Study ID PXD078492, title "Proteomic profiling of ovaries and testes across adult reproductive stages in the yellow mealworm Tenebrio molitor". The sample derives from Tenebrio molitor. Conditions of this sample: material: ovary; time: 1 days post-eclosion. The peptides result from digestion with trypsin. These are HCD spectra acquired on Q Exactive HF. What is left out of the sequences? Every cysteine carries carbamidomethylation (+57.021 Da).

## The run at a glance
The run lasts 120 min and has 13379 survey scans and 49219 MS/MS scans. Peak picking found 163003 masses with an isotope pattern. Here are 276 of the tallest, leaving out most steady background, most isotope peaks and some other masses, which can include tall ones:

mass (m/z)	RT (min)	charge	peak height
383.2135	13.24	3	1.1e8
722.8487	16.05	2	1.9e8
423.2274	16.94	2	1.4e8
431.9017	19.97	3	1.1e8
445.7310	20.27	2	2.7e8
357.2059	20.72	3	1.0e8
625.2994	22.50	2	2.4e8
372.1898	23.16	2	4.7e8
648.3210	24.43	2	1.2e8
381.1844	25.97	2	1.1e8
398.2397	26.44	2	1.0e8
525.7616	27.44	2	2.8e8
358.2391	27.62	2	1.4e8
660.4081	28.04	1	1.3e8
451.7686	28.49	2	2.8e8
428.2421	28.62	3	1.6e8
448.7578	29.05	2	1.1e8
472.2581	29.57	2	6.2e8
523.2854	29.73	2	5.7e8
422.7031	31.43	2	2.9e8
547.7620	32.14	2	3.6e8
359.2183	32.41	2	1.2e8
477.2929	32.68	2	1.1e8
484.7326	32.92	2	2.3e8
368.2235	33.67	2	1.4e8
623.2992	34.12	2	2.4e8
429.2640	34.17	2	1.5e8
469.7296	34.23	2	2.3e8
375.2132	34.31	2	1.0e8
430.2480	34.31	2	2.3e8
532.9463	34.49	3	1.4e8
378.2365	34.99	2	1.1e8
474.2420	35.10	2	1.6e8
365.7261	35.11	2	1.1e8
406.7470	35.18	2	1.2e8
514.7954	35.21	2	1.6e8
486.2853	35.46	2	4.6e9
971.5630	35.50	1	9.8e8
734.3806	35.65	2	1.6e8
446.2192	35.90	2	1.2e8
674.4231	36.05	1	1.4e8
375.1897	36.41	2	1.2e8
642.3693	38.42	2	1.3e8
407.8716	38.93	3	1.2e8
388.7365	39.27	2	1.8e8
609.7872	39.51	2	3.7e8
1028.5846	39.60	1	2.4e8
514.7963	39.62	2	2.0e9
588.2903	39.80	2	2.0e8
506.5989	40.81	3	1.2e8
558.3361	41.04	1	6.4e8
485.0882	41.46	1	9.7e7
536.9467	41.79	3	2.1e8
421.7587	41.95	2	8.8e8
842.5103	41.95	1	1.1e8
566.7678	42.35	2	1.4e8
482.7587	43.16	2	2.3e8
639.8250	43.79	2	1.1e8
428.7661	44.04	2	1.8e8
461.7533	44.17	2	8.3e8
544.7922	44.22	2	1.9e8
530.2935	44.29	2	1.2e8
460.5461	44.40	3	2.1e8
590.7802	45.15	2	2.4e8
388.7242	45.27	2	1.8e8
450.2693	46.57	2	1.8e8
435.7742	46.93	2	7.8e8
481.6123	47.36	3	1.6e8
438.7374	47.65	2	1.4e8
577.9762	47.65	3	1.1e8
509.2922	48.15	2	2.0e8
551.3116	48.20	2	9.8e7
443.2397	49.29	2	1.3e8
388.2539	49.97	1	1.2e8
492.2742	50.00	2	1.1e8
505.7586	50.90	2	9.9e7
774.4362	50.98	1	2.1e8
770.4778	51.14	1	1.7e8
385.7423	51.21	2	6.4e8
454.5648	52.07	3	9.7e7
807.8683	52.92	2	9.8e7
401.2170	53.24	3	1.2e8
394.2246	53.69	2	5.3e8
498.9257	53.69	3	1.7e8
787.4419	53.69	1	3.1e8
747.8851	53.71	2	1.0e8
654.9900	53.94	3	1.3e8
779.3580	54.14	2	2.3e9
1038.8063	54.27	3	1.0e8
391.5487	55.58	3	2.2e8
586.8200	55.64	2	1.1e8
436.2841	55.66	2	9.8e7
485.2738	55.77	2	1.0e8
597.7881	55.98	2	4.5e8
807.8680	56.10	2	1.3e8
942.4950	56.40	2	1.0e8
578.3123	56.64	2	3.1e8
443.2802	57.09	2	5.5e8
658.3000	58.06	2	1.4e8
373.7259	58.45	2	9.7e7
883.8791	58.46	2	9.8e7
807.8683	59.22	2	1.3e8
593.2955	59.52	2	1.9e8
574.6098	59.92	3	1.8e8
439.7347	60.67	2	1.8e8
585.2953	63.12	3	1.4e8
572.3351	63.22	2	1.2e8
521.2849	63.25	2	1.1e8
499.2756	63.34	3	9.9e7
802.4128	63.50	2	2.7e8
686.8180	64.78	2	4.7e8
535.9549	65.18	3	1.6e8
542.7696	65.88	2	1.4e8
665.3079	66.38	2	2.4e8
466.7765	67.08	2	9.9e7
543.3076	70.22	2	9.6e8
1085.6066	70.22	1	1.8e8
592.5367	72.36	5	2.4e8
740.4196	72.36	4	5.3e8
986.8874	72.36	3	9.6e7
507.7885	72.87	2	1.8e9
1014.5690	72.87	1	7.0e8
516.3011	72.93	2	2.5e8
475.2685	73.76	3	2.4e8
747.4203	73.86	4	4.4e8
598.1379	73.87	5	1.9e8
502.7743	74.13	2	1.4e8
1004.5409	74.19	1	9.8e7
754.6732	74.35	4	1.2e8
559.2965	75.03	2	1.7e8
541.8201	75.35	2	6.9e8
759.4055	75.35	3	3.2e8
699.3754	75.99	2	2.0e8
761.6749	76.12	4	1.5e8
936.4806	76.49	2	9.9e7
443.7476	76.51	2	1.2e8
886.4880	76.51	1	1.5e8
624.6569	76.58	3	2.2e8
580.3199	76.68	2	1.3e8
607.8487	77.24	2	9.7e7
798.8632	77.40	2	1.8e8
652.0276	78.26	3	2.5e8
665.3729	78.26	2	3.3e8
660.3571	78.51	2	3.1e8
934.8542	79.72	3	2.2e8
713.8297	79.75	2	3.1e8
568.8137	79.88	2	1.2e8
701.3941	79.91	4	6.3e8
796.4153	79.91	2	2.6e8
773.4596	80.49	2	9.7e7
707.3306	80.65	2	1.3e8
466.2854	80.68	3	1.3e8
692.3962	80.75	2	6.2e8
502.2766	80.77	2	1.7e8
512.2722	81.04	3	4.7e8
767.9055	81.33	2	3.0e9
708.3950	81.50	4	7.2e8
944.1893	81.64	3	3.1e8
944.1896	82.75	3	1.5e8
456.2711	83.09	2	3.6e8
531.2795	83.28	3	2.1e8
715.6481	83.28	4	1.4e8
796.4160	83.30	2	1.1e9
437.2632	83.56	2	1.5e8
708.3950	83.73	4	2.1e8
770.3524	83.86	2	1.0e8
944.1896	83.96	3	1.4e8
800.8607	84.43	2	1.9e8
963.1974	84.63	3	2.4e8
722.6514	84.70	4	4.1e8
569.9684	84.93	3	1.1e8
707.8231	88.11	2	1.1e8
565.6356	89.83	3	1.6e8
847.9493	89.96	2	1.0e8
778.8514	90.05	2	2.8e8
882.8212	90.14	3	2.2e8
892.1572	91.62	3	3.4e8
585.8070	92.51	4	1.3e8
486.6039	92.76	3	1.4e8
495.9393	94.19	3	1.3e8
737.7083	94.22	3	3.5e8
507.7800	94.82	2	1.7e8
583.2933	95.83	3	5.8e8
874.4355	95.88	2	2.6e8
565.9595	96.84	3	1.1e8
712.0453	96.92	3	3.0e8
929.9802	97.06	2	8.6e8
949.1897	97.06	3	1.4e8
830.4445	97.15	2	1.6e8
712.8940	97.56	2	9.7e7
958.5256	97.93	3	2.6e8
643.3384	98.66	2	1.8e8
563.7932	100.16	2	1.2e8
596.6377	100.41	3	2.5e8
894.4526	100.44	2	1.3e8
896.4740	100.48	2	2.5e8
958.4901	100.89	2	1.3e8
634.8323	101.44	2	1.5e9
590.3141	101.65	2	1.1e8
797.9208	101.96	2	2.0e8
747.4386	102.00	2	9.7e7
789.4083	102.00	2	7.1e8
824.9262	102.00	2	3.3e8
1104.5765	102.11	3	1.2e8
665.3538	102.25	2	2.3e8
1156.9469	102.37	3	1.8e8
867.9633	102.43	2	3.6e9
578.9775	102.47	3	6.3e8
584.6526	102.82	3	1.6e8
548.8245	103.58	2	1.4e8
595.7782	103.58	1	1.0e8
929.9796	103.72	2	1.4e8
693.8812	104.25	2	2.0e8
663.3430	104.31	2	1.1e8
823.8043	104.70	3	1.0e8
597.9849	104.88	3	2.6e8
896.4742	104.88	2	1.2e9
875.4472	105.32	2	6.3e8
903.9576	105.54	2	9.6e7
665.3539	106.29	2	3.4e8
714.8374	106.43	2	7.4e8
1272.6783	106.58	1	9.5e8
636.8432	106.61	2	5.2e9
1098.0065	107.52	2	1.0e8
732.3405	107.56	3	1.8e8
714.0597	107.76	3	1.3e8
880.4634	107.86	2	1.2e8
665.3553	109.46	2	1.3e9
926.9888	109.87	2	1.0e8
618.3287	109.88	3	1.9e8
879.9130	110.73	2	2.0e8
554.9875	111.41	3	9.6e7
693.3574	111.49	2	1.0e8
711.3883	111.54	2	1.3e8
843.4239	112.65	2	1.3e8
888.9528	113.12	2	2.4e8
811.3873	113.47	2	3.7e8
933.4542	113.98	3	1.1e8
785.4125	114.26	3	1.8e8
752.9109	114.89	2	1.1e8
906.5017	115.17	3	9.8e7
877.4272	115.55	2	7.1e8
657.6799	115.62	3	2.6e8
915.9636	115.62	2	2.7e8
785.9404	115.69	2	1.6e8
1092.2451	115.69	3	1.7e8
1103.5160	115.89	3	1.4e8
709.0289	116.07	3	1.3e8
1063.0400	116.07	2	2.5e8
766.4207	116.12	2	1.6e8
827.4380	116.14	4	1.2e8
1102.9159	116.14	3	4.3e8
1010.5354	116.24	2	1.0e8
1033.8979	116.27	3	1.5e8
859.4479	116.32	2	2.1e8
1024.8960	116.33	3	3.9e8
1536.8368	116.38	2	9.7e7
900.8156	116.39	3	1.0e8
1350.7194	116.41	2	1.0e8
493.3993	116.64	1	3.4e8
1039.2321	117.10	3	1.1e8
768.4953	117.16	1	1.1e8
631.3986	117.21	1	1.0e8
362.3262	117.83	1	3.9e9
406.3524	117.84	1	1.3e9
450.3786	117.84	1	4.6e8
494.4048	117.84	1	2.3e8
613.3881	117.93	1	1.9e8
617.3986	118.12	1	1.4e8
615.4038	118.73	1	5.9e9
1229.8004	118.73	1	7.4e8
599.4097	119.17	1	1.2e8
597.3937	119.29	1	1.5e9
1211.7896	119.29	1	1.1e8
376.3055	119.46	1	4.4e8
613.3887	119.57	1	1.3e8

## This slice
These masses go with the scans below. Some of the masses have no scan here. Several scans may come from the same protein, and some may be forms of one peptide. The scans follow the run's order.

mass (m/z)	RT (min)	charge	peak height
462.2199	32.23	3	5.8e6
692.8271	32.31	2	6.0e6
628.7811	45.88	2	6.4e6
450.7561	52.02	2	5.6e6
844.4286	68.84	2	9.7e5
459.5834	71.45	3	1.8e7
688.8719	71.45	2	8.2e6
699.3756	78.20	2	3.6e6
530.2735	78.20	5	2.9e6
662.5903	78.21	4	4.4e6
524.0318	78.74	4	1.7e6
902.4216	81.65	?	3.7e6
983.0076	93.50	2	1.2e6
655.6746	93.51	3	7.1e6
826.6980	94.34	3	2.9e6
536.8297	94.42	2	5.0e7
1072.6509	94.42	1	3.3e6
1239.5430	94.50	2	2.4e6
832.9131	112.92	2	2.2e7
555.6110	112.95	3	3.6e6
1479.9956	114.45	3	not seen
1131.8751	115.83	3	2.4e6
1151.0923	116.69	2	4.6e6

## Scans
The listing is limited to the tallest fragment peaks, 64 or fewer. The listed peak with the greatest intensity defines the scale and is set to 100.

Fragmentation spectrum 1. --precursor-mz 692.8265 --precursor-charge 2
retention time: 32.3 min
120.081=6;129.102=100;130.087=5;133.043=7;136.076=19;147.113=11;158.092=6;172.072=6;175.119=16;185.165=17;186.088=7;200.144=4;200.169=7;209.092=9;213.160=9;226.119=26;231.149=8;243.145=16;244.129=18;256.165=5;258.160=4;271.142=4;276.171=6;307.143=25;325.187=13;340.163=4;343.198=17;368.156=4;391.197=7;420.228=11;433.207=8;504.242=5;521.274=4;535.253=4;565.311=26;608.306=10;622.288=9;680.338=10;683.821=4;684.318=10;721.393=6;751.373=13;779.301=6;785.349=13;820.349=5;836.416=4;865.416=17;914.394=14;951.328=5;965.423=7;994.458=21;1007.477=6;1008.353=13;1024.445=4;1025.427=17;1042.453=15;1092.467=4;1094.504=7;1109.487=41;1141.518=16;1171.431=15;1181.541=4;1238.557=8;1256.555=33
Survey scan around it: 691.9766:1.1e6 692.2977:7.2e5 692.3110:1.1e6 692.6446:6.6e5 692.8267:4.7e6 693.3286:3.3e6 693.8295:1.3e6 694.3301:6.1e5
Candidate: KFDENADYQVR - 0.99
From: GH18 domain-containing protein (GEV33_010561, A0A8J6HD61)
Peaks accounted for:
120.08: Imm-F
136.08: Imm-Y
158.09: y1-NH3
175.12: y1
258.16: b2-H2O
276.17: b2
391.20: b3
565.31: y4
680.34: y5
683.82: parent-H2O²⁺
684.32: parent-NH3²⁺
751.37: y6
820.35: b7
865.42: y7
994.46: y8
1092.47: y9-NH3
1109.49: y9
1256.56: y10

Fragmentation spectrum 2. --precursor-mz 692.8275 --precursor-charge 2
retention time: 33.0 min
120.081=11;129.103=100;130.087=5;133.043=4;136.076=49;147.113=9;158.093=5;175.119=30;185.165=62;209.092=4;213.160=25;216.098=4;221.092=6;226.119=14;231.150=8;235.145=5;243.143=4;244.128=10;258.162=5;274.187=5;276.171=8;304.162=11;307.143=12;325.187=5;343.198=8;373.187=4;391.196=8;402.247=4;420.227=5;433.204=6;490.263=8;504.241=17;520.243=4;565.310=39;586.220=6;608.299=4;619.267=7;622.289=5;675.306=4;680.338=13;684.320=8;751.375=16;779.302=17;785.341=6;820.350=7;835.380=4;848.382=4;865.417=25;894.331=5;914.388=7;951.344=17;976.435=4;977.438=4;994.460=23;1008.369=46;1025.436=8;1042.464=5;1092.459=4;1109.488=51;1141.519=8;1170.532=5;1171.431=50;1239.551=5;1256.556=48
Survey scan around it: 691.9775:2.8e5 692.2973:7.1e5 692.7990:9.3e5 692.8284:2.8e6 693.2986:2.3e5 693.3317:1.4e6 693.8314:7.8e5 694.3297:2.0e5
Same precursor as scan 1. The peaks in common include scan 1's y1, y4, y5, y6, y7, y8, y9 and y10.
Candidate: KFDENADYQVR - 0.99
From: GH18 domain-containing protein (GEV33_010561, A0A8J6HD61)
Peaks accounted for:
120.08: Imm-F
136.08: Imm-Y
158.09: y1-NH3
175.12: y1
258.16: b2-H2O
274.19: y2
276.17: b2
373.19: b3-H2O
391.20: b3
402.25: y3
520.24: b4
565.31: y4
680.34: y5
684.32: parent-NH3²⁺
751.38: y6
820.35: b7
865.42: y7
977.44: y8-NH3
994.46: y8
1092.46: y9-NH3
1109.49: y9
1256.56: y10

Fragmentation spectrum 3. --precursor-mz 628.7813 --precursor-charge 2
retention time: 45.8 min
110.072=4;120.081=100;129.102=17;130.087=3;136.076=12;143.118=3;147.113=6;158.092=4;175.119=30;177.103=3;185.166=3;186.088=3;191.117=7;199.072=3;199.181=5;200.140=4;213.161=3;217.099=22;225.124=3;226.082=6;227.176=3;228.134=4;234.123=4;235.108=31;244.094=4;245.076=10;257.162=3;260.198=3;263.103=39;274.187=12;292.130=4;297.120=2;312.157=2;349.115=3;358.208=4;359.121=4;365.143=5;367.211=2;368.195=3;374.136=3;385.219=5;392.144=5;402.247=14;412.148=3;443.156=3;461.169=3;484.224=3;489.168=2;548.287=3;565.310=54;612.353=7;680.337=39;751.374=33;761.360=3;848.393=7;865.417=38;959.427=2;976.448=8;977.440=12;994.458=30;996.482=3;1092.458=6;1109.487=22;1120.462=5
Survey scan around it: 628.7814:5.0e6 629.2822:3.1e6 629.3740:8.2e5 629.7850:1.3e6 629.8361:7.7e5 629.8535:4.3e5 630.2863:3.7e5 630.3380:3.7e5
Against scan 1, this peptide measures about 128.09 Da lighter. Recurring here: that scan's y1, y4, y5, y6, y7, y8 and y9. Shifted by that mass: scan 1's b3 to 263.10 (b2 here).
Candidate: FDENADYQVR - 0.99
From: GH18 domain-containing protein (GEV33_010561, A0A8J6HD61)
Peaks accounted for:
120.08: Imm-F
136.08: Imm-Y
158.09: y1-NH3
175.12: y1
186.09: int NA
200.14: int QV-CO
226.08: int EN-H2O
228.13: int QV
235.11: a2
244.09: int EN
245.08: int DE
257.16: y2-NH3
263.10: b2
274.19: y2
292.13: int YQ
359.12: int DEN
374.14: b3-H2O
385.22: y3-NH3
392.14: b3
402.25: y3
548.29: y4-NH3
565.31: y4
680.34: y5
751.37: y6
848.39: y7-NH3
865.42: y7
976.45: y8-H2O
977.44: y8-NH3
994.46: y8
1092.46: y9-NH3
1109.49: y9

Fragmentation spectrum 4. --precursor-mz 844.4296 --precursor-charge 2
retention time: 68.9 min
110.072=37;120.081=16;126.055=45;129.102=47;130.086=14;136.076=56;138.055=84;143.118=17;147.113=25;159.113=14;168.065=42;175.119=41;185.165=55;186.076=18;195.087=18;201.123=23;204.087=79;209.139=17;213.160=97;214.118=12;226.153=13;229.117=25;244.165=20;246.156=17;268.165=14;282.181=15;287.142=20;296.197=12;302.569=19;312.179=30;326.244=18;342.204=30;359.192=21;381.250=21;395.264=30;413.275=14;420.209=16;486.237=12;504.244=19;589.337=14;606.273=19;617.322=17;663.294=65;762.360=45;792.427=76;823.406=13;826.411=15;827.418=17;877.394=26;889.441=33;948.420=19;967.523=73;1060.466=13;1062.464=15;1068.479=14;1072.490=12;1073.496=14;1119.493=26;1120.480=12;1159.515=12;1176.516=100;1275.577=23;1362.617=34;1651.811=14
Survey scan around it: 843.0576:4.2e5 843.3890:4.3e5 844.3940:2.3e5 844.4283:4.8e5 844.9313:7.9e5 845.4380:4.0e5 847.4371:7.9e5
Candidate: VLLSVGGNADVGGEGSEK - 0.99
From: GH18 domain-containing protein (GEV33_010561, A0A8J6HD61)
Peaks accounted for:
129.10: y1-H2O
130.09: y1-NH3
147.11: y1
185.17: a2
213.16: b2
214.12: int VGG
326.24: b3
395.26: b4-H2O
413.28: b4
420.21: y4
606.27: y6
663.29: y7
762.36: y8
877.39: y9
948.42: y10
1062.46: y11
1119.49: y12
1176.52: y13
1275.58: y14
1362.62: y15

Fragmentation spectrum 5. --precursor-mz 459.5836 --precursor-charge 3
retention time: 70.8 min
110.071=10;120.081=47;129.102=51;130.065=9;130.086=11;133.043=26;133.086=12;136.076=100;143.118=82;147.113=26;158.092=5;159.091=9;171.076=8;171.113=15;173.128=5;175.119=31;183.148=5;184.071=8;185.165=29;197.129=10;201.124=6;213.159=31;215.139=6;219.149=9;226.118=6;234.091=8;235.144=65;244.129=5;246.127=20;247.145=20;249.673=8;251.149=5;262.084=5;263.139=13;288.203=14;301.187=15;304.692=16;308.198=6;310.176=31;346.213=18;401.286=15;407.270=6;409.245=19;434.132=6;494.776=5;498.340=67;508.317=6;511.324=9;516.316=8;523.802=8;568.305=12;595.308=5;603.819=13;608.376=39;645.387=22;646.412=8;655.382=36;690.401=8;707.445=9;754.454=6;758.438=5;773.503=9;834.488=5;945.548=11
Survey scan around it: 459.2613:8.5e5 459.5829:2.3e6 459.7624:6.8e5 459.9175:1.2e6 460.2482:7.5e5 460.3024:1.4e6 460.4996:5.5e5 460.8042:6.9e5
Candidate: GLCTGDKFPILR - 0.99
From: GH18 domain-containing protein (GEV33_010561, A0A8J6HD61)
Peaks accounted for:
120.08: Imm-F
133.04: Imm-C(cam)
143.12: a2
158.09: y1-NH3
171.11: b2
175.12: y1
249.67: y4²⁺
288.20: y2
401.29: y3
434.13: int CTGD
498.34: y4
523.80: y9²⁺
595.31: y10-NH3²⁺
603.82: y10²⁺
773.50: y6
945.55: y8

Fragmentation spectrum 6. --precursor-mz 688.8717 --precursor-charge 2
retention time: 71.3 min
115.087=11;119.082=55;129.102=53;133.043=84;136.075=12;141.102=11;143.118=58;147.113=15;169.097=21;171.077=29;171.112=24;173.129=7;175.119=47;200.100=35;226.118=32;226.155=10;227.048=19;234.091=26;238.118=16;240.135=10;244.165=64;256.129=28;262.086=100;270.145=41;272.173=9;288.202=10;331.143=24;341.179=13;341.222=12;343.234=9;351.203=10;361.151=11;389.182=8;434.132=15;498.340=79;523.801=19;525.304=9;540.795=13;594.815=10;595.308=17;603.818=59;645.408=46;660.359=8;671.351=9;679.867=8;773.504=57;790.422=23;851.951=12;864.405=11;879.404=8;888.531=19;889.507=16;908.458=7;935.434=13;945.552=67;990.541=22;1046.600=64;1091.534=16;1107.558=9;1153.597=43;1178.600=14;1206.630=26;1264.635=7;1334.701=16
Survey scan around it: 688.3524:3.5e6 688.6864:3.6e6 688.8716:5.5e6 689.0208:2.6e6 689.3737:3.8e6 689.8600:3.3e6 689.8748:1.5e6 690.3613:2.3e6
Same neutral mass as scan 5, at another charge. Shared peaks include scan 5's b2, y1, y2, y4, y6, y8, y9²⁺ and y10²⁺.
Candidate: GLCTGDKFPILR - 0.99
From: GH18 domain-containing protein (GEV33_010561, A0A8J6HD61)
Peaks accounted for:
133.04: Imm-C(cam)
143.12: a2
171.11: b2
175.12: y1
288.20: y2
331.14: b3
434.13: int CTGD
498.34: y4
523.80: y9²⁺
594.82: y10-H2O²⁺
595.31: y10-NH3²⁺
603.82: y10²⁺
645.41: y5
660.36: y11²⁺
679.87: parent-H2O²⁺
773.50: y6
879.40: b8
888.53: y7
945.55: y8
1046.60: y9
1206.63: y10
Further peaks fit a co-eluting peptide: TCVPASIGVAAQNCYKVPK/3 at m/z 688.35, with y1 147.11, y2 244.17, b2 262.09, y3 343.23, b3 361.15, y9 1107.56, y10 1178.60

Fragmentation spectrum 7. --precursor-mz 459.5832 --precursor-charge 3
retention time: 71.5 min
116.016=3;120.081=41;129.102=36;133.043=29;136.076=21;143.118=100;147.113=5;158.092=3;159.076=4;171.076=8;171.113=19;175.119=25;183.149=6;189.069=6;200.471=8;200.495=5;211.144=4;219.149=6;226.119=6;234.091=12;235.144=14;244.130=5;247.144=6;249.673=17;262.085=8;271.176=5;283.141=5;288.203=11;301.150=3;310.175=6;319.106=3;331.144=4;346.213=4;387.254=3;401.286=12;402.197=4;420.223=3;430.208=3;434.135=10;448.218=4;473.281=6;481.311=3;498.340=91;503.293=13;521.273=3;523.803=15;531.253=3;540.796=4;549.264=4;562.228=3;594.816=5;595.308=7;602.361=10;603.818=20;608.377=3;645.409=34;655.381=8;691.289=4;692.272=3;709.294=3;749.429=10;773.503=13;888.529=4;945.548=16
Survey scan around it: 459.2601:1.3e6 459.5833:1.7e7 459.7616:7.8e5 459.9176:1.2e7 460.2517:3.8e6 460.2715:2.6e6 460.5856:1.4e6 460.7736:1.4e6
The same neutral mass as scan 6, in a different charge state and at about the same time. Recurring here: that scan's y2, y4, y5, y6, y7, y8, y9²⁺ and y10²⁺.
Candidate: GLCTGDKFPILR - 0.99
From: GH18 domain-containing protein (GEV33_010561, A0A8J6HD61)
Peaks accounted for:
120.08: Imm-F
133.04: Imm-C(cam)
143.12: a2
158.09: y1-NH3
159.08: int TG
171.11: b2
175.12: y1
183.15: int PI-CO
211.14: int PI
234.09: int CT-CO
244.13: int DK
249.67: y4²⁺
262.09: int CT
271.18: y2-NH3
288.20: y2
301.15: int GDK
319.11: int CTG
331.14: b3
387.25: y6²⁺
401.29: y3
402.20: int TGDK
434.14: int CTGD
448.22: int GDKF
473.28: y8²⁺
481.31: y4-NH3
498.34: y4
523.80: y9²⁺
594.82: y10-H2O²⁺
595.31: y10-NH3²⁺
603.82: y10²⁺
645.41: y5
773.50: y6
888.53: y7
945.55: y8

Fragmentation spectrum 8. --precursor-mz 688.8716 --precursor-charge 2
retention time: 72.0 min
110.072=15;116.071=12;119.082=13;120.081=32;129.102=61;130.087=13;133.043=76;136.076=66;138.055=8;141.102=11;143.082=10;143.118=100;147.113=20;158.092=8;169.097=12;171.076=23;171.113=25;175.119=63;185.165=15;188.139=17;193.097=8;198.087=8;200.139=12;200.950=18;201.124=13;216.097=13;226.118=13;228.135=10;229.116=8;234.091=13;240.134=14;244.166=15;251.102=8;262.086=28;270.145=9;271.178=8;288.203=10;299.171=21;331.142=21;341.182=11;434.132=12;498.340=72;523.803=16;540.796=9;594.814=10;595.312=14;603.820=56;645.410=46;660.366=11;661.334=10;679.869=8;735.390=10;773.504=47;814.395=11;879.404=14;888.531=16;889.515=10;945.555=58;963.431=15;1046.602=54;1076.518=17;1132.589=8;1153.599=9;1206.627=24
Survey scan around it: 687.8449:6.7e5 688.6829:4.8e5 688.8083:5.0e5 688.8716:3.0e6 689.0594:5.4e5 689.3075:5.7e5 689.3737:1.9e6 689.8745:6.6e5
Same precursor as scan 6. Recurring here: scan 6's y6, y7, y8, y9, y9²⁺, y10, y10²⁺ and y11²⁺.
Candidate: GLCTGDKFPILR - 0.99
From: GH18 domain-containing protein (GEV33_010561, A0A8J6HD61)
Peaks accounted for:
120.08: Imm-F
133.04: Imm-C(cam)
143.12: a2
158.09: y1-NH3
171.11: b2
175.12: y1
234.09: int CT-CO
262.09: int CT
271.18: y2-NH3
288.20: y2
331.14: b3
434.13: int CTGD
498.34: y4
523.80: y9²⁺
594.81: y10-H2O²⁺
595.31: y10-NH3²⁺
603.82: y10²⁺
645.41: y5
660.37: y11²⁺
679.87: parent-H2O²⁺
773.50: y6
879.40: b8
888.53: y7
945.56: y8
1046.60: y9
1206.63: y10

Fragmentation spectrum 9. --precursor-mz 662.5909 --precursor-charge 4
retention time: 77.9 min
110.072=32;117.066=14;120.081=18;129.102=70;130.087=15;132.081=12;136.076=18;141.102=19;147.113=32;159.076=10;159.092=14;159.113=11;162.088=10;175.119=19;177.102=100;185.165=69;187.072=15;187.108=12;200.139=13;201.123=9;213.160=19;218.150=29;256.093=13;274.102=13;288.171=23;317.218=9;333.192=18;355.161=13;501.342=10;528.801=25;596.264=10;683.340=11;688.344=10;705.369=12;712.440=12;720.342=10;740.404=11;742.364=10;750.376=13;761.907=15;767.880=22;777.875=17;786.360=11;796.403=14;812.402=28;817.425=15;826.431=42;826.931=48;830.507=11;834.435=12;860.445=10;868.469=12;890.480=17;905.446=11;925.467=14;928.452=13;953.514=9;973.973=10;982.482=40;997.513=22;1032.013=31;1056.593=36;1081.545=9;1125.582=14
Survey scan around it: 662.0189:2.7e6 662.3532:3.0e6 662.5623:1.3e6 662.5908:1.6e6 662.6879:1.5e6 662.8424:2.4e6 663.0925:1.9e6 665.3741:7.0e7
Candidate: IVGESVVDEKAEEHKEQFTAFVR - 0.99
From: GH18 domain-containing protein (GEV33_010561, A0A8J6HD61)
Peaks accounted for:
110.07: Imm-H
120.08: Imm-F
175.12: y1
185.17: a2
213.16: b2
256.09: int GES-H2O
274.10: int GES
288.17: y5-H2O²⁺
688.34: y17³⁺
740.40: y6
750.38: y19³⁺
796.40: y13²⁺
812.40: y21³⁺
860.45: y14²⁺
868.47: y7
928.45: b9
973.97: y16-NH3²⁺
982.48: y16²⁺
997.51: y8
1032.01: y17²⁺
1081.55: y18²⁺

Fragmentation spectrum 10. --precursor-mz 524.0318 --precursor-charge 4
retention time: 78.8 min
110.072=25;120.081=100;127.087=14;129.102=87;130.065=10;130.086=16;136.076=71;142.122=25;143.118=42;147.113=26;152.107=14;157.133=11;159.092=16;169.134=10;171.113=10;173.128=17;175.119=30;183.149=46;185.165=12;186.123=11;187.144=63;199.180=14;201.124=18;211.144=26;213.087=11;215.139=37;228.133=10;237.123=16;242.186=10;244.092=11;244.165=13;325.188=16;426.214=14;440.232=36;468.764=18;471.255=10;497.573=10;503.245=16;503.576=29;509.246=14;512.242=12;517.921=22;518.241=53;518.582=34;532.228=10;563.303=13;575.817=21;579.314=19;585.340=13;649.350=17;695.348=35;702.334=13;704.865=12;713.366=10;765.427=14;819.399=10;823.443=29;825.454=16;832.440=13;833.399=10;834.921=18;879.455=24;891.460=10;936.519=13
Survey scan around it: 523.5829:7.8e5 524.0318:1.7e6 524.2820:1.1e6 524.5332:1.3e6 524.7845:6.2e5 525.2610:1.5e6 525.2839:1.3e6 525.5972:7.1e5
Candidate: LTPLNEQFDVIKDNYRK - 0.99
From: GH18 domain-containing protein (GEV33_010561, A0A8J6HD61)
Peaks accounted for:
120.08: Imm-F
129.10: y1-H2O
130.09: y1-NH3
136.08: Imm-Y
147.11: y1
187.14: a2
215.14: b2
325.19: int PLN
468.76: y7²⁺
471.26: int IKDN
575.82: y9²⁺
649.35: y10²⁺
695.35: y5
704.87: y11-NH3²⁺
823.44: y6
834.92: y13²⁺
891.46: y14²⁺
936.52: y7

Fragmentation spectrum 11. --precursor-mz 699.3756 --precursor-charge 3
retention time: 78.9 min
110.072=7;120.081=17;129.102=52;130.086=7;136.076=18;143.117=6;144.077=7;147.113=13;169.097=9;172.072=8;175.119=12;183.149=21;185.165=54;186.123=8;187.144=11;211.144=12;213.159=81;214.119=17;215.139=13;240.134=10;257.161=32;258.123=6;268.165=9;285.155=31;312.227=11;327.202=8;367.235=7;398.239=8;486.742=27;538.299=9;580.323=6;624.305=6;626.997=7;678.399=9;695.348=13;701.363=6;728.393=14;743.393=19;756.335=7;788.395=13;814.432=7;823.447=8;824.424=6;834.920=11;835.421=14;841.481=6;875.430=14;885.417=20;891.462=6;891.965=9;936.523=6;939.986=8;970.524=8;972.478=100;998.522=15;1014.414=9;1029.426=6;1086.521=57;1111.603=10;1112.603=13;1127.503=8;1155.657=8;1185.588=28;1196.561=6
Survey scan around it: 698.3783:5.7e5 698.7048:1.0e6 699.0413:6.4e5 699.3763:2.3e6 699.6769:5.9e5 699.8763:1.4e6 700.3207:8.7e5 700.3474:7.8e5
Candidate: LTPLNEQFDVIKDNYRK selected as M+3 - 0.90
From: GH18 domain-containing protein (GEV33_010561, A0A8J6HD61)
Peaks accounted for:
120.08: Imm-F
129.10: y1-H2O
130.09: y1-NH3
136.08: Imm-Y
147.11: y1
187.14: a2
215.14: b2
580.32: y4
627.00: y15³⁺
695.35: y5
823.45: y6
834.92: y13²⁺
835.42: y13²⁺ 13C
891.46: y14²⁺
891.97: y14²⁺ 13C
936.52: y7
939.99: y15²⁺

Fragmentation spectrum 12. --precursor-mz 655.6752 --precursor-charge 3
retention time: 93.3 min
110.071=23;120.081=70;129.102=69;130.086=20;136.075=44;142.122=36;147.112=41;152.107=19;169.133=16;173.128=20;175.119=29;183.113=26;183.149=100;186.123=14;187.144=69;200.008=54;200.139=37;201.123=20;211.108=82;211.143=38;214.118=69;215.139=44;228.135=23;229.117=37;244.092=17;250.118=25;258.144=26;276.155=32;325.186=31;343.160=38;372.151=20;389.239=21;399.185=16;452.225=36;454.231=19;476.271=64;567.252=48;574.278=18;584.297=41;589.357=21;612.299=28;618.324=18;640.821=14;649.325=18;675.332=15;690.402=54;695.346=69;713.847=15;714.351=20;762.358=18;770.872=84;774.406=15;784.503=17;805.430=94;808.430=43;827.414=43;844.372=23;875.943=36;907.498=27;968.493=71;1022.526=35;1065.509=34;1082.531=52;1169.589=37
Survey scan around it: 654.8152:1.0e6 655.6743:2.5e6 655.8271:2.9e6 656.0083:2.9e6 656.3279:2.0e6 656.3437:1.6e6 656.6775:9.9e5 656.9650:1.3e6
Compared with scan 10, the neutral mass is about 128.09 Da lighter. The peaks in common include scan 10's b2. Shifted by that mass, divided by the ion's charge: scan 10's y5 to 567.25 (y4 here), y6 to 695.35 (y5 here), y7 to 808.43 (y6 here), y13²⁺ to 770.87 (y12²⁺ here), y14²⁺ to 827.41 (y13²⁺ here).
Candidate: LTPLNEQFDVIKDNYR - 0.99
From: GH18 domain-containing protein (GEV33_010561, A0A8J6HD61)
Peaks accounted for:
120.08: Imm-F
136.08: Imm-Y
175.12: y1
187.14: a2
215.14: b2
325.19: int PLN
372.15: int NEQ
452.23: y3
454.23: int PLNE
567.25: y4
584.30: y14³⁺
640.82: y10-NH3²⁺
649.33: y10²⁺
695.35: y5
713.85: y11²⁺
714.35: y11²⁺ 13C
762.36: y12-NH3²⁺
770.87: y12²⁺
808.43: y6
827.41: y13²⁺
875.94: y14²⁺
907.50: y7
1022.53: y8
1169.59: y9

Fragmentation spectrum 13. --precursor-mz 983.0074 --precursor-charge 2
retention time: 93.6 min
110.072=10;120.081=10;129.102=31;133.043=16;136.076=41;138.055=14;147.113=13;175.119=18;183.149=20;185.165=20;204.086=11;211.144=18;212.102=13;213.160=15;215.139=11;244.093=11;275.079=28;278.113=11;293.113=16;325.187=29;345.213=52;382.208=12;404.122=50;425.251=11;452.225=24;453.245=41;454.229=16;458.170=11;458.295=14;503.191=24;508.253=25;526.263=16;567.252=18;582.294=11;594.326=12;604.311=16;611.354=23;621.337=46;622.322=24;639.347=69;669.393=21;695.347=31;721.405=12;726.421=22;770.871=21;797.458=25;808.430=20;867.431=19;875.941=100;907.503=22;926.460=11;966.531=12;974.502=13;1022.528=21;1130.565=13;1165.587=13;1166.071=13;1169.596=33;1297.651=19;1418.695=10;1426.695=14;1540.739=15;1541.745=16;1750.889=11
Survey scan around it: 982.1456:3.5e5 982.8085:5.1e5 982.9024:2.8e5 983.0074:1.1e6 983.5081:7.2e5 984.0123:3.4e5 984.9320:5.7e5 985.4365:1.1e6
Same neutral mass as scan 12, at another charge and at about the same time. The peaks in common include that scan's y4, y5, y6, y7, y8, y9, y12²⁺ and y14²⁺.
Candidate: LTPLNEQFDVIKDNYR - 0.99
From: GH18 domain-containing protein (GEV33_010561, A0A8J6HD61)
Peaks accounted for:
120.08: Imm-F
136.08: Imm-Y
175.12: y1
215.14: b2
325.19: int PLN
452.23: y3
454.23: int PLNE
567.25: y4
695.35: y5
770.87: y12²⁺
808.43: y6
867.43: y14-NH3²⁺
875.94: y14²⁺
907.50: y7
926.46: y15²⁺
974.50: parent-NH3²⁺
1022.53: y8
1169.60: y9
1297.65: y10
1426.70: y11
1540.74: y12
1541.75: y12 13C
1750.89: y14

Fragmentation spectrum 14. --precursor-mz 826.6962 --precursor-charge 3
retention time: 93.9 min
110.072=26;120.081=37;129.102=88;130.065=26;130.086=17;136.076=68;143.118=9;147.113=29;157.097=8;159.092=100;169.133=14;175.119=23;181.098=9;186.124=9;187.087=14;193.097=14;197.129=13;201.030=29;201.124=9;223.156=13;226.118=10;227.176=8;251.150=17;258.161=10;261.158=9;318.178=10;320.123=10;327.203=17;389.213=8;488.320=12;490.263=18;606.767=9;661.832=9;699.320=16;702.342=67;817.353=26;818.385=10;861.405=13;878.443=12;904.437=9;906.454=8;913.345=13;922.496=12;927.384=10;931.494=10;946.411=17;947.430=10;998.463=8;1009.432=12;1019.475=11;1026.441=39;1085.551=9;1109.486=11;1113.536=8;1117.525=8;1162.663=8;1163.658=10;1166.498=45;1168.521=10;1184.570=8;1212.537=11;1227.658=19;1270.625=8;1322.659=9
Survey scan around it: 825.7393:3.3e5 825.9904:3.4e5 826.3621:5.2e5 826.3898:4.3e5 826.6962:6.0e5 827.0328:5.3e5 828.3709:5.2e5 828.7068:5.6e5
Candidate: VPDDNEEGGIWVGYEDPDTAGNK selected as M+1 - 0.99
From: GH18 domain-containing protein (GEV33_010561, A0A8J6HD61)
Peaks accounted for:
129.10: y1-H2O
130.09: y1-NH3
136.08: Imm-Y
147.11: y1
157.10: int VG
159.09: Imm-W
169.13: a2
197.13: b2
261.16: y2
318.18: y3
389.21: y4
490.26: y5
702.34: y7
913.35: b9
946.41: y9
1026.44: b10
1109.49: y10
1166.50: y11

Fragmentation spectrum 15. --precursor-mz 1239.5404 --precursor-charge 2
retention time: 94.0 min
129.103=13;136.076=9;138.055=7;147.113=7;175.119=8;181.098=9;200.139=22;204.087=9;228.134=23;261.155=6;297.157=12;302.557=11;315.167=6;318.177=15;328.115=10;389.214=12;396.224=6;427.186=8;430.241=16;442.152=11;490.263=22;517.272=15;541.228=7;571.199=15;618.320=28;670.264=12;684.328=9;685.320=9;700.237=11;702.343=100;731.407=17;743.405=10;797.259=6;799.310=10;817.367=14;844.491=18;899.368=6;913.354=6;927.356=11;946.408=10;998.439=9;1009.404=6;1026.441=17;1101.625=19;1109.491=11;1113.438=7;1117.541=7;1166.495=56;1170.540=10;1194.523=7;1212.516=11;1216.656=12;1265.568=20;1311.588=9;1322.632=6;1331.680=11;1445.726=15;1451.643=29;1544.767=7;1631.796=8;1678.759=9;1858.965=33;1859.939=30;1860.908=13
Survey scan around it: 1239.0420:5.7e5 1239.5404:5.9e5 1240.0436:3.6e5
Candidate: VPDDNEEGGIWVGYEDPDTAGNK selected as M+1 - 0.99
From: GH18 domain-containing protein (GEV33_010561, A0A8J6HD61)
Peaks accounted for:
129.10: y1-H2O
136.08: Imm-Y
147.11: y1
228.13: int GGI
261.16: y2
318.18: y3
328.12: int PDD
389.21: y4
427.19: b4
490.26: y5
541.23: b5
571.20: int PDDNE
670.26: b6
684.33: y7-H2O
685.32: y7-NH3
702.34: y7
799.31: b7
817.37: y8
913.35: b9
946.41: y9
998.44: a10
1009.40: b10-NH3
1026.44: b10
1166.50: y11
1212.52: b11
1265.57: y12
1311.59: b12
1451.64: y13
1678.76: y16

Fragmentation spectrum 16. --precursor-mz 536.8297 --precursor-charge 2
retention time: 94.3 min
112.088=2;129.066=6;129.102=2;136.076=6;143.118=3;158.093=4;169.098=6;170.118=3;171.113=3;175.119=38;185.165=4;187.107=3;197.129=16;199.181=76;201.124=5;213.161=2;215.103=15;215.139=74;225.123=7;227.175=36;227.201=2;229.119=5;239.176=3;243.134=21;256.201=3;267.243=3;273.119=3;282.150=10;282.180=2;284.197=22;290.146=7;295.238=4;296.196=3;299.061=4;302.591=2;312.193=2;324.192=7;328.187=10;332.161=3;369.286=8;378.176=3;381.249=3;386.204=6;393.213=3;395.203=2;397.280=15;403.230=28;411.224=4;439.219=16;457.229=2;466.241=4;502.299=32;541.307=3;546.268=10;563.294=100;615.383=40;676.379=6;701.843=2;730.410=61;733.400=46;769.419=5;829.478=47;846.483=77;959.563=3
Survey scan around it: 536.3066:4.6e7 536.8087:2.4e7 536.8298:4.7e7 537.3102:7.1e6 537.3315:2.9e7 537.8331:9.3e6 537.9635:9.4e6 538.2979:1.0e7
Candidate: LILGIPAYGR - 0.99
From: GH18 domain-containing protein (GEV33_010561, A0A8J6HD61)
Peaks accounted for:
112.09: Imm-R-NH3
136.08: Imm-Y
143.12: int LG-CO
158.09: y1-NH3
169.10: int PA
171.11: int LG
175.12: y1
199.18: a2
227.18: b2
282.15: y5²⁺
282.18: int IPA
284.20: int ILG
332.16: int PAY
369.29: a4
378.18: y3-NH3
381.25: int LGIP
395.20: y3
397.28: b4
466.24: y4
546.27: y5-NH3
563.29: y5
676.38: y6
733.40: y7
846.48: y8
959.56: y9
Further peaks fit a co-eluting peptide: EIVDLVLDR/2 at m/z 536.31, with b2 243.13, y2 290.15, y3 403.23, b4 457.23, y4 502.30, y5 615.38, y6 730.41, y7 829.48

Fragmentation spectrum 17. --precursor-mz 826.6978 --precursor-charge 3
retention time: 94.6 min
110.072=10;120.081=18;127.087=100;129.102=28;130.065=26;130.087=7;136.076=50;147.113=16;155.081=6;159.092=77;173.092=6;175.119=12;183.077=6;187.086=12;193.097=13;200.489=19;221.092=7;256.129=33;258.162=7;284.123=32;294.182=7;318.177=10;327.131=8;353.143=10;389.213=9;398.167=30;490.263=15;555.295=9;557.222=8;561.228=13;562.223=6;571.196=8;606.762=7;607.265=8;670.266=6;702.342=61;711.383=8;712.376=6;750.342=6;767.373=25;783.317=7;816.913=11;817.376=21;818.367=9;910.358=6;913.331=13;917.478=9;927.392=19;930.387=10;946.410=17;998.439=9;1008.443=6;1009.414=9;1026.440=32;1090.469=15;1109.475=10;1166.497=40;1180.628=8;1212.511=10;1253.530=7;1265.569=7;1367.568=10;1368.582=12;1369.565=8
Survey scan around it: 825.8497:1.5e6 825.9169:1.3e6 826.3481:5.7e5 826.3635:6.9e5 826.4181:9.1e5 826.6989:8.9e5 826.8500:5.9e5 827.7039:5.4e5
Candidate: VPDDNEEGGIWVGYEDPDTAGNK selected as M+1 - 0.99
From: GH18 domain-containing protein (GEV33_010561, A0A8J6HD61)
Peaks accounted for:
129.10: y1-H2O
130.09: y1-NH3
136.08: Imm-Y
147.11: y1
159.09: Imm-W
318.18: y3
389.21: y4
490.26: y5
571.20: int PDDNE
670.27: b6
702.34: y7
817.38: y8
946.41: y9
998.44: a10
1009.41: b10-NH3
1026.44: b10
1109.48: y10
1166.50: y11
1212.51: b11
1265.57: y12

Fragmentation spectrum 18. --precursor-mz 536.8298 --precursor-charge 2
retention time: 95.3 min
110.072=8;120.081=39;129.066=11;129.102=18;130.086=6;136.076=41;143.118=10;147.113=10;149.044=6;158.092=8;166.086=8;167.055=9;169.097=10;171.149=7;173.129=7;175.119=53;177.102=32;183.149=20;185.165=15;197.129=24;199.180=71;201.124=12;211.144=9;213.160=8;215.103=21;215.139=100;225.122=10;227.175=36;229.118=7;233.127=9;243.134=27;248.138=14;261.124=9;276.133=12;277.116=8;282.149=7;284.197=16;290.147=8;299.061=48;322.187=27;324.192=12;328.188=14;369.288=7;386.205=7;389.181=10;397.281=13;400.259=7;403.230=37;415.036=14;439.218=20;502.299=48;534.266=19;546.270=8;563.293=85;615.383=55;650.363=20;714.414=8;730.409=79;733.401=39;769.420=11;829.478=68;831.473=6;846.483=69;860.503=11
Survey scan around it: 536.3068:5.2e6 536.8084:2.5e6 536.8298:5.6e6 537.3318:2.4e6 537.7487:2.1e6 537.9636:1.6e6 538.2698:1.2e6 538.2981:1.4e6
Same precursor as scan 16. Recurring here: that scan's b2, b4, y1, y5, y5²⁺, y7 and y8.
Candidate: LILGIPAYGR - 0.98
From: GH18 domain-containing protein (GEV33_010561, A0A8J6HD61)
Peaks accounted for:
136.08: Imm-Y
158.09: y1-NH3
175.12: y1
199.18: a2
227.18: b2
282.15: y5²⁺
284.20: int ILG
369.29: a4
389.18: int PAYG
397.28: b4
546.27: y5-NH3
563.29: y5
733.40: y7
846.48: y8

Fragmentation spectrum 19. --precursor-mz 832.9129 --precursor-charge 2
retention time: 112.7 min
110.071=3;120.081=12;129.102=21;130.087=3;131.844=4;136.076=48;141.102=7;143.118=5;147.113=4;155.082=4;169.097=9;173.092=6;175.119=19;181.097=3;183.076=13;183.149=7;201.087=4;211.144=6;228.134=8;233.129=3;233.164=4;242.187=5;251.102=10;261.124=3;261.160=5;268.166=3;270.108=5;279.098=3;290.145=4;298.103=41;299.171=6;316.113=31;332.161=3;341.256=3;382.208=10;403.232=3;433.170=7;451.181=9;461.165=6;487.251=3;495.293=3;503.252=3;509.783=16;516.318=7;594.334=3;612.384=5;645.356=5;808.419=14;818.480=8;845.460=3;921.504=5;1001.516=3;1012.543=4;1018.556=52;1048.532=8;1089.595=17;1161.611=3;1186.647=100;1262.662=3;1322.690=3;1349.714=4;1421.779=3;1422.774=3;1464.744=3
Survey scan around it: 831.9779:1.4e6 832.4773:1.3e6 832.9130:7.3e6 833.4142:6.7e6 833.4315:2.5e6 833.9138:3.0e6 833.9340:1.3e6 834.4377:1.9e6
Candidate: EADYPAPLYELIDR - 0.99
From: GH18 domain-containing protein (GEV33_010561, A0A8J6HD61)
Peaks accounted for:
136.08: Imm-Y
141.10: int PA-CO
169.10: int PA
173.09: a2
175.12: y1
183.08: b2-H2O
183.15: int PL-CO
201.09: b2
211.14: int PL
233.13: int YP-CO
251.10: int DY-CO
261.12: int YP
279.10: int DY
290.15: y2
298.10: b3-H2O
316.11: b3
332.16: int YPA
403.23: y3
461.17: b4-H2O
503.25: int PLYE
509.78: y8²⁺
516.32: y4
645.36: y5
808.42: y6
921.50: y7
1018.56: y8
1089.60: y9
1186.65: y10
1349.71: y11
1464.74: y12

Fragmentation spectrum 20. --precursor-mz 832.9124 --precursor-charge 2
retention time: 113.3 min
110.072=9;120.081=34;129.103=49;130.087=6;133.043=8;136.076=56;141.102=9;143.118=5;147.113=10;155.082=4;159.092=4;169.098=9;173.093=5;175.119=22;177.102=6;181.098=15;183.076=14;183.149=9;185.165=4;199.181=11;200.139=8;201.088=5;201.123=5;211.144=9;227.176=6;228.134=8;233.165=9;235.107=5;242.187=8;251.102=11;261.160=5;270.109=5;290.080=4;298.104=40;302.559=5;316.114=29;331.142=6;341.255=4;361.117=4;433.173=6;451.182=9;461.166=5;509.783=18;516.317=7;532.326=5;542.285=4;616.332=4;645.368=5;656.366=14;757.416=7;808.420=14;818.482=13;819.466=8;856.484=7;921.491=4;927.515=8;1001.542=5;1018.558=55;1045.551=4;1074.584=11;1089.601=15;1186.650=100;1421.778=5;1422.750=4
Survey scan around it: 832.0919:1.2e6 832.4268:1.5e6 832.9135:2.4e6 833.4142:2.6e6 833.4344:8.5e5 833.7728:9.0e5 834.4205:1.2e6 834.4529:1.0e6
Same precursor as scan 19. The peaks in common include that scan's y1, y4, y5, y6, y8, y8²⁺, y9 and y10.
Candidate: EADYPAPLYELIDR - 0.99
From: GH18 domain-containing protein (GEV33_010561, A0A8J6HD61)
Peaks accounted for:
136.08: Imm-Y
141.10: int PA-CO
169.10: int PA
173.09: a2
175.12: y1
183.08: b2-H2O
183.15: int PL-CO
199.18: int LI-CO
201.09: b2
211.14: int PL
227.18: int LI
298.10: b3-H2O
316.11: b3
461.17: b4-H2O
509.78: y8²⁺
516.32: y4
616.33: int PLYEL
645.37: y5
808.42: y6
1001.54: y8-NH3
1018.56: y8
1089.60: y9
1186.65: y10

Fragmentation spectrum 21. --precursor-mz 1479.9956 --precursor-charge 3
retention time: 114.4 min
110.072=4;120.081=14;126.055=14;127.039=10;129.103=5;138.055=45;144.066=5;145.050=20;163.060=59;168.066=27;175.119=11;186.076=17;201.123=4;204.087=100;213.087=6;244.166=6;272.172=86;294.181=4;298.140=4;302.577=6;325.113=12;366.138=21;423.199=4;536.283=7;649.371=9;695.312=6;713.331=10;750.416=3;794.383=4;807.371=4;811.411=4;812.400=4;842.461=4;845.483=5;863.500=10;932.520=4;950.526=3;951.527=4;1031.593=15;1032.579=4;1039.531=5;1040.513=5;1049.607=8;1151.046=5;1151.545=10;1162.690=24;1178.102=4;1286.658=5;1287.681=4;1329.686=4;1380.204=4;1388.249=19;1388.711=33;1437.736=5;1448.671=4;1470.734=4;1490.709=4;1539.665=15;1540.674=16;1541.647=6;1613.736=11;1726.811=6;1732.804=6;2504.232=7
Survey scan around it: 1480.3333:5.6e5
Candidate: unidentified

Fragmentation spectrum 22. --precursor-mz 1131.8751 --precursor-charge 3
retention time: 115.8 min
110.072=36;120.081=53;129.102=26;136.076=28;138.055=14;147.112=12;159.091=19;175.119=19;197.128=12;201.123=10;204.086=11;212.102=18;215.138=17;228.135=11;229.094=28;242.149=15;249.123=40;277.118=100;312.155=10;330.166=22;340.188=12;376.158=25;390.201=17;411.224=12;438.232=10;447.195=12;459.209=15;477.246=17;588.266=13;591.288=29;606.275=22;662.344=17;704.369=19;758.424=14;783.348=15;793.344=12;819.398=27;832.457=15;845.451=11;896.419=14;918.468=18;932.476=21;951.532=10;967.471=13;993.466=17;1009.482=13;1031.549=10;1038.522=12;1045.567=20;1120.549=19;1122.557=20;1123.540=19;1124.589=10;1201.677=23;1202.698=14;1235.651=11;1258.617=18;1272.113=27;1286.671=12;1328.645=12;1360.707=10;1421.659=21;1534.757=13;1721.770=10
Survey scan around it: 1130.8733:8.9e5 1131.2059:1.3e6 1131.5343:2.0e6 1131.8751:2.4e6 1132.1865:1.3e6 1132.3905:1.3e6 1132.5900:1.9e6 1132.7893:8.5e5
Candidate: FEITDIEPALDTCTHLIYGYAAINEETYK selected as M+3 - 0.90
From: GH18 domain-containing protein (GEV33_010561, A0A8J6HD61)
Peaks accounted for:
110.07: Imm-H
120.08: Imm-F
129.10: y1-H2O
136.08: Imm-Y
147.11: y1
249.12: a2
277.12: b2
312.16: int ITD-H2O
330.17: int ITD
340.19: int IEP
390.20: b3
411.22: y3
459.21: int EITD
588.27: b5-H2O
606.28: b5
783.35: y6
896.42: y7
967.47: y8
1038.52: y9
1258.62: y11
1272.11: y22²⁺
1421.66: y12
1534.76: y13

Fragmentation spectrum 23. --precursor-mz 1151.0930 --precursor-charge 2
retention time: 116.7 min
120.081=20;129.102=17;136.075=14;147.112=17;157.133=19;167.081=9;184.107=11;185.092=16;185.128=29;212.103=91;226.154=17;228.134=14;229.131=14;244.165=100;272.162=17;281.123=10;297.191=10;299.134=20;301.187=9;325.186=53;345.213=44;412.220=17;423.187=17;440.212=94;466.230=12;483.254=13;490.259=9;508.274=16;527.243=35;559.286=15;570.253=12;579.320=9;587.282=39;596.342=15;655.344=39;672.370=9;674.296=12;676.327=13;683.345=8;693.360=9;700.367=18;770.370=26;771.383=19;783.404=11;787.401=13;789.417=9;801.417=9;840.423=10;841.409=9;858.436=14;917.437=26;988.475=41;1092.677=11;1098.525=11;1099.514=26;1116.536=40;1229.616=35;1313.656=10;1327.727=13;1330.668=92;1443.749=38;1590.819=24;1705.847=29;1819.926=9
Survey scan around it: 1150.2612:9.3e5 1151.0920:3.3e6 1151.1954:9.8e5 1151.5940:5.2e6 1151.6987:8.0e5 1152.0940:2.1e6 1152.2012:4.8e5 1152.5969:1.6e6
Candidate: ALSPNLDFITLQAFDFYTPK - 0.99
From: GH18 domain-containing protein (GEV33_010561, A0A8J6HD61)
Peaks accounted for:
120.08: Imm-F
129.10: y1-H2O
136.08: Imm-Y
147.11: y1
157.13: a2
167.08: int SP-H2O
184.11: int PN-CO
185.09: int SP
185.13: b2
212.10: int PN
226.15: y2-H2O
228.13: int NL
244.17: y2
272.16: b3
281.12: int SPN-H2O
299.13: int SPN
325.19: int PNL
345.21: y3
412.22: int LSPN
440.21: int PNLD
466.23: b5-NH3
483.25: b5
490.26: y4-H2O
508.27: y4
587.28: int PNLDF
596.34: b6
655.34: y5
693.36: b7-H2O
700.37: int PNLDFI
770.37: y6
787.40: y13-NH3²⁺
840.42: b8-H2O
841.41: b8-NH3
858.44: b8
917.44: y7
988.48: y8
1098.53: y9-H2O
1099.51: y9-NH3
1116.54: y9
1229.62: y10
1330.67: y11
1443.75: y12
1590.82: y13
1705.85: y14

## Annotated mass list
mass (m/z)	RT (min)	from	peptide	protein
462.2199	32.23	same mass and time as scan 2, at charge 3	KFDENADYQVR	GH18 domain-containing protein (A0A8J6HD61)
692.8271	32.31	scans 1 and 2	KFDENADYQVR	GH18 domain-containing protein (A0A8J6HD61)
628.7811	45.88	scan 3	FDENADYQVR	GH18 domain-containing protein (A0A8J6HD61)
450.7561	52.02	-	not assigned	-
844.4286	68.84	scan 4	VLLSVGGNADVGGEGSEK	GH18 domain-containing protein (A0A8J6HD61)
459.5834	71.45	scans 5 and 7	GLCTGDKFPILR	GH18 domain-containing protein (A0A8J6HD61)
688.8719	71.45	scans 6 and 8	GLCTGDKFPILR	GH18 domain-containing protein (A0A8J6HD61)
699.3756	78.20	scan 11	LTPLNEQFDVIKDNYRK selected as M+3	GH18 domain-containing protein (A0A8J6HD61)
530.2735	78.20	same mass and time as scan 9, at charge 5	IVGESVVDEKAEEHKEQFTAFVR	GH18 domain-containing protein (A0A8J6HD61)
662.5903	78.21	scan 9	IVGESVVDEKAEEHKEQFTAFVR	GH18 domain-containing protein (A0A8J6HD61)
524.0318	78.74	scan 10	LTPLNEQFDVIKDNYRK	GH18 domain-containing protein (A0A8J6HD61)
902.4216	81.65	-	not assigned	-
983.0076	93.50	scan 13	LTPLNEQFDVIKDNYR	GH18 domain-containing protein (A0A8J6HD61)
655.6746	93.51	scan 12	LTPLNEQFDVIKDNYR	GH18 domain-containing protein (A0A8J6HD61)
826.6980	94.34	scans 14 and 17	VPDDNEEGGIWVGYEDPDTAGNK selected as M+1	GH18 domain-containing protein (A0A8J6HD61)
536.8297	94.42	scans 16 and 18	LILGIPAYGR	GH18 domain-containing protein (A0A8J6HD61)
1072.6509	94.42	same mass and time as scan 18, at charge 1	LILGIPAYGR	GH18 domain-containing protein (A0A8J6HD61)
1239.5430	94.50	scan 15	VPDDNEEGGIWVGYEDPDTAGNK selected as M+1	GH18 domain-containing protein (A0A8J6HD61)
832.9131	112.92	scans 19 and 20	EADYPAPLYELIDR	GH18 domain-containing protein (A0A8J6HD61)
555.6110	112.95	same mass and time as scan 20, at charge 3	EADYPAPLYELIDR	GH18 domain-containing protein (A0A8J6HD61)
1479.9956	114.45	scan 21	not assigned	-
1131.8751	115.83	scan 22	FEITDIEPALDTCTHLIYGYAAINEETYK selected as M+3	GH18 domain-containing protein (A0A8J6HD61)
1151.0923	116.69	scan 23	ALSPNLDFITLQAFDFYTPK	GH18 domain-containing protein (A0A8J6HD61)

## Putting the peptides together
- Scans 1, 2, 3, 4, 5, 6, 7, 8, 9, 10, 11, 12, 13, 14, 15, 16, 17, 18, 19, 20, 22 and 23: 12 peptides of GH18 domain-containing protein (GEV33_010561, A0A8J6HD61). These scans cover residues 172-194, 225-244, 249-273, 285-294, 368-390, 414-425, 490-535 and 548-565 of its 886 residues.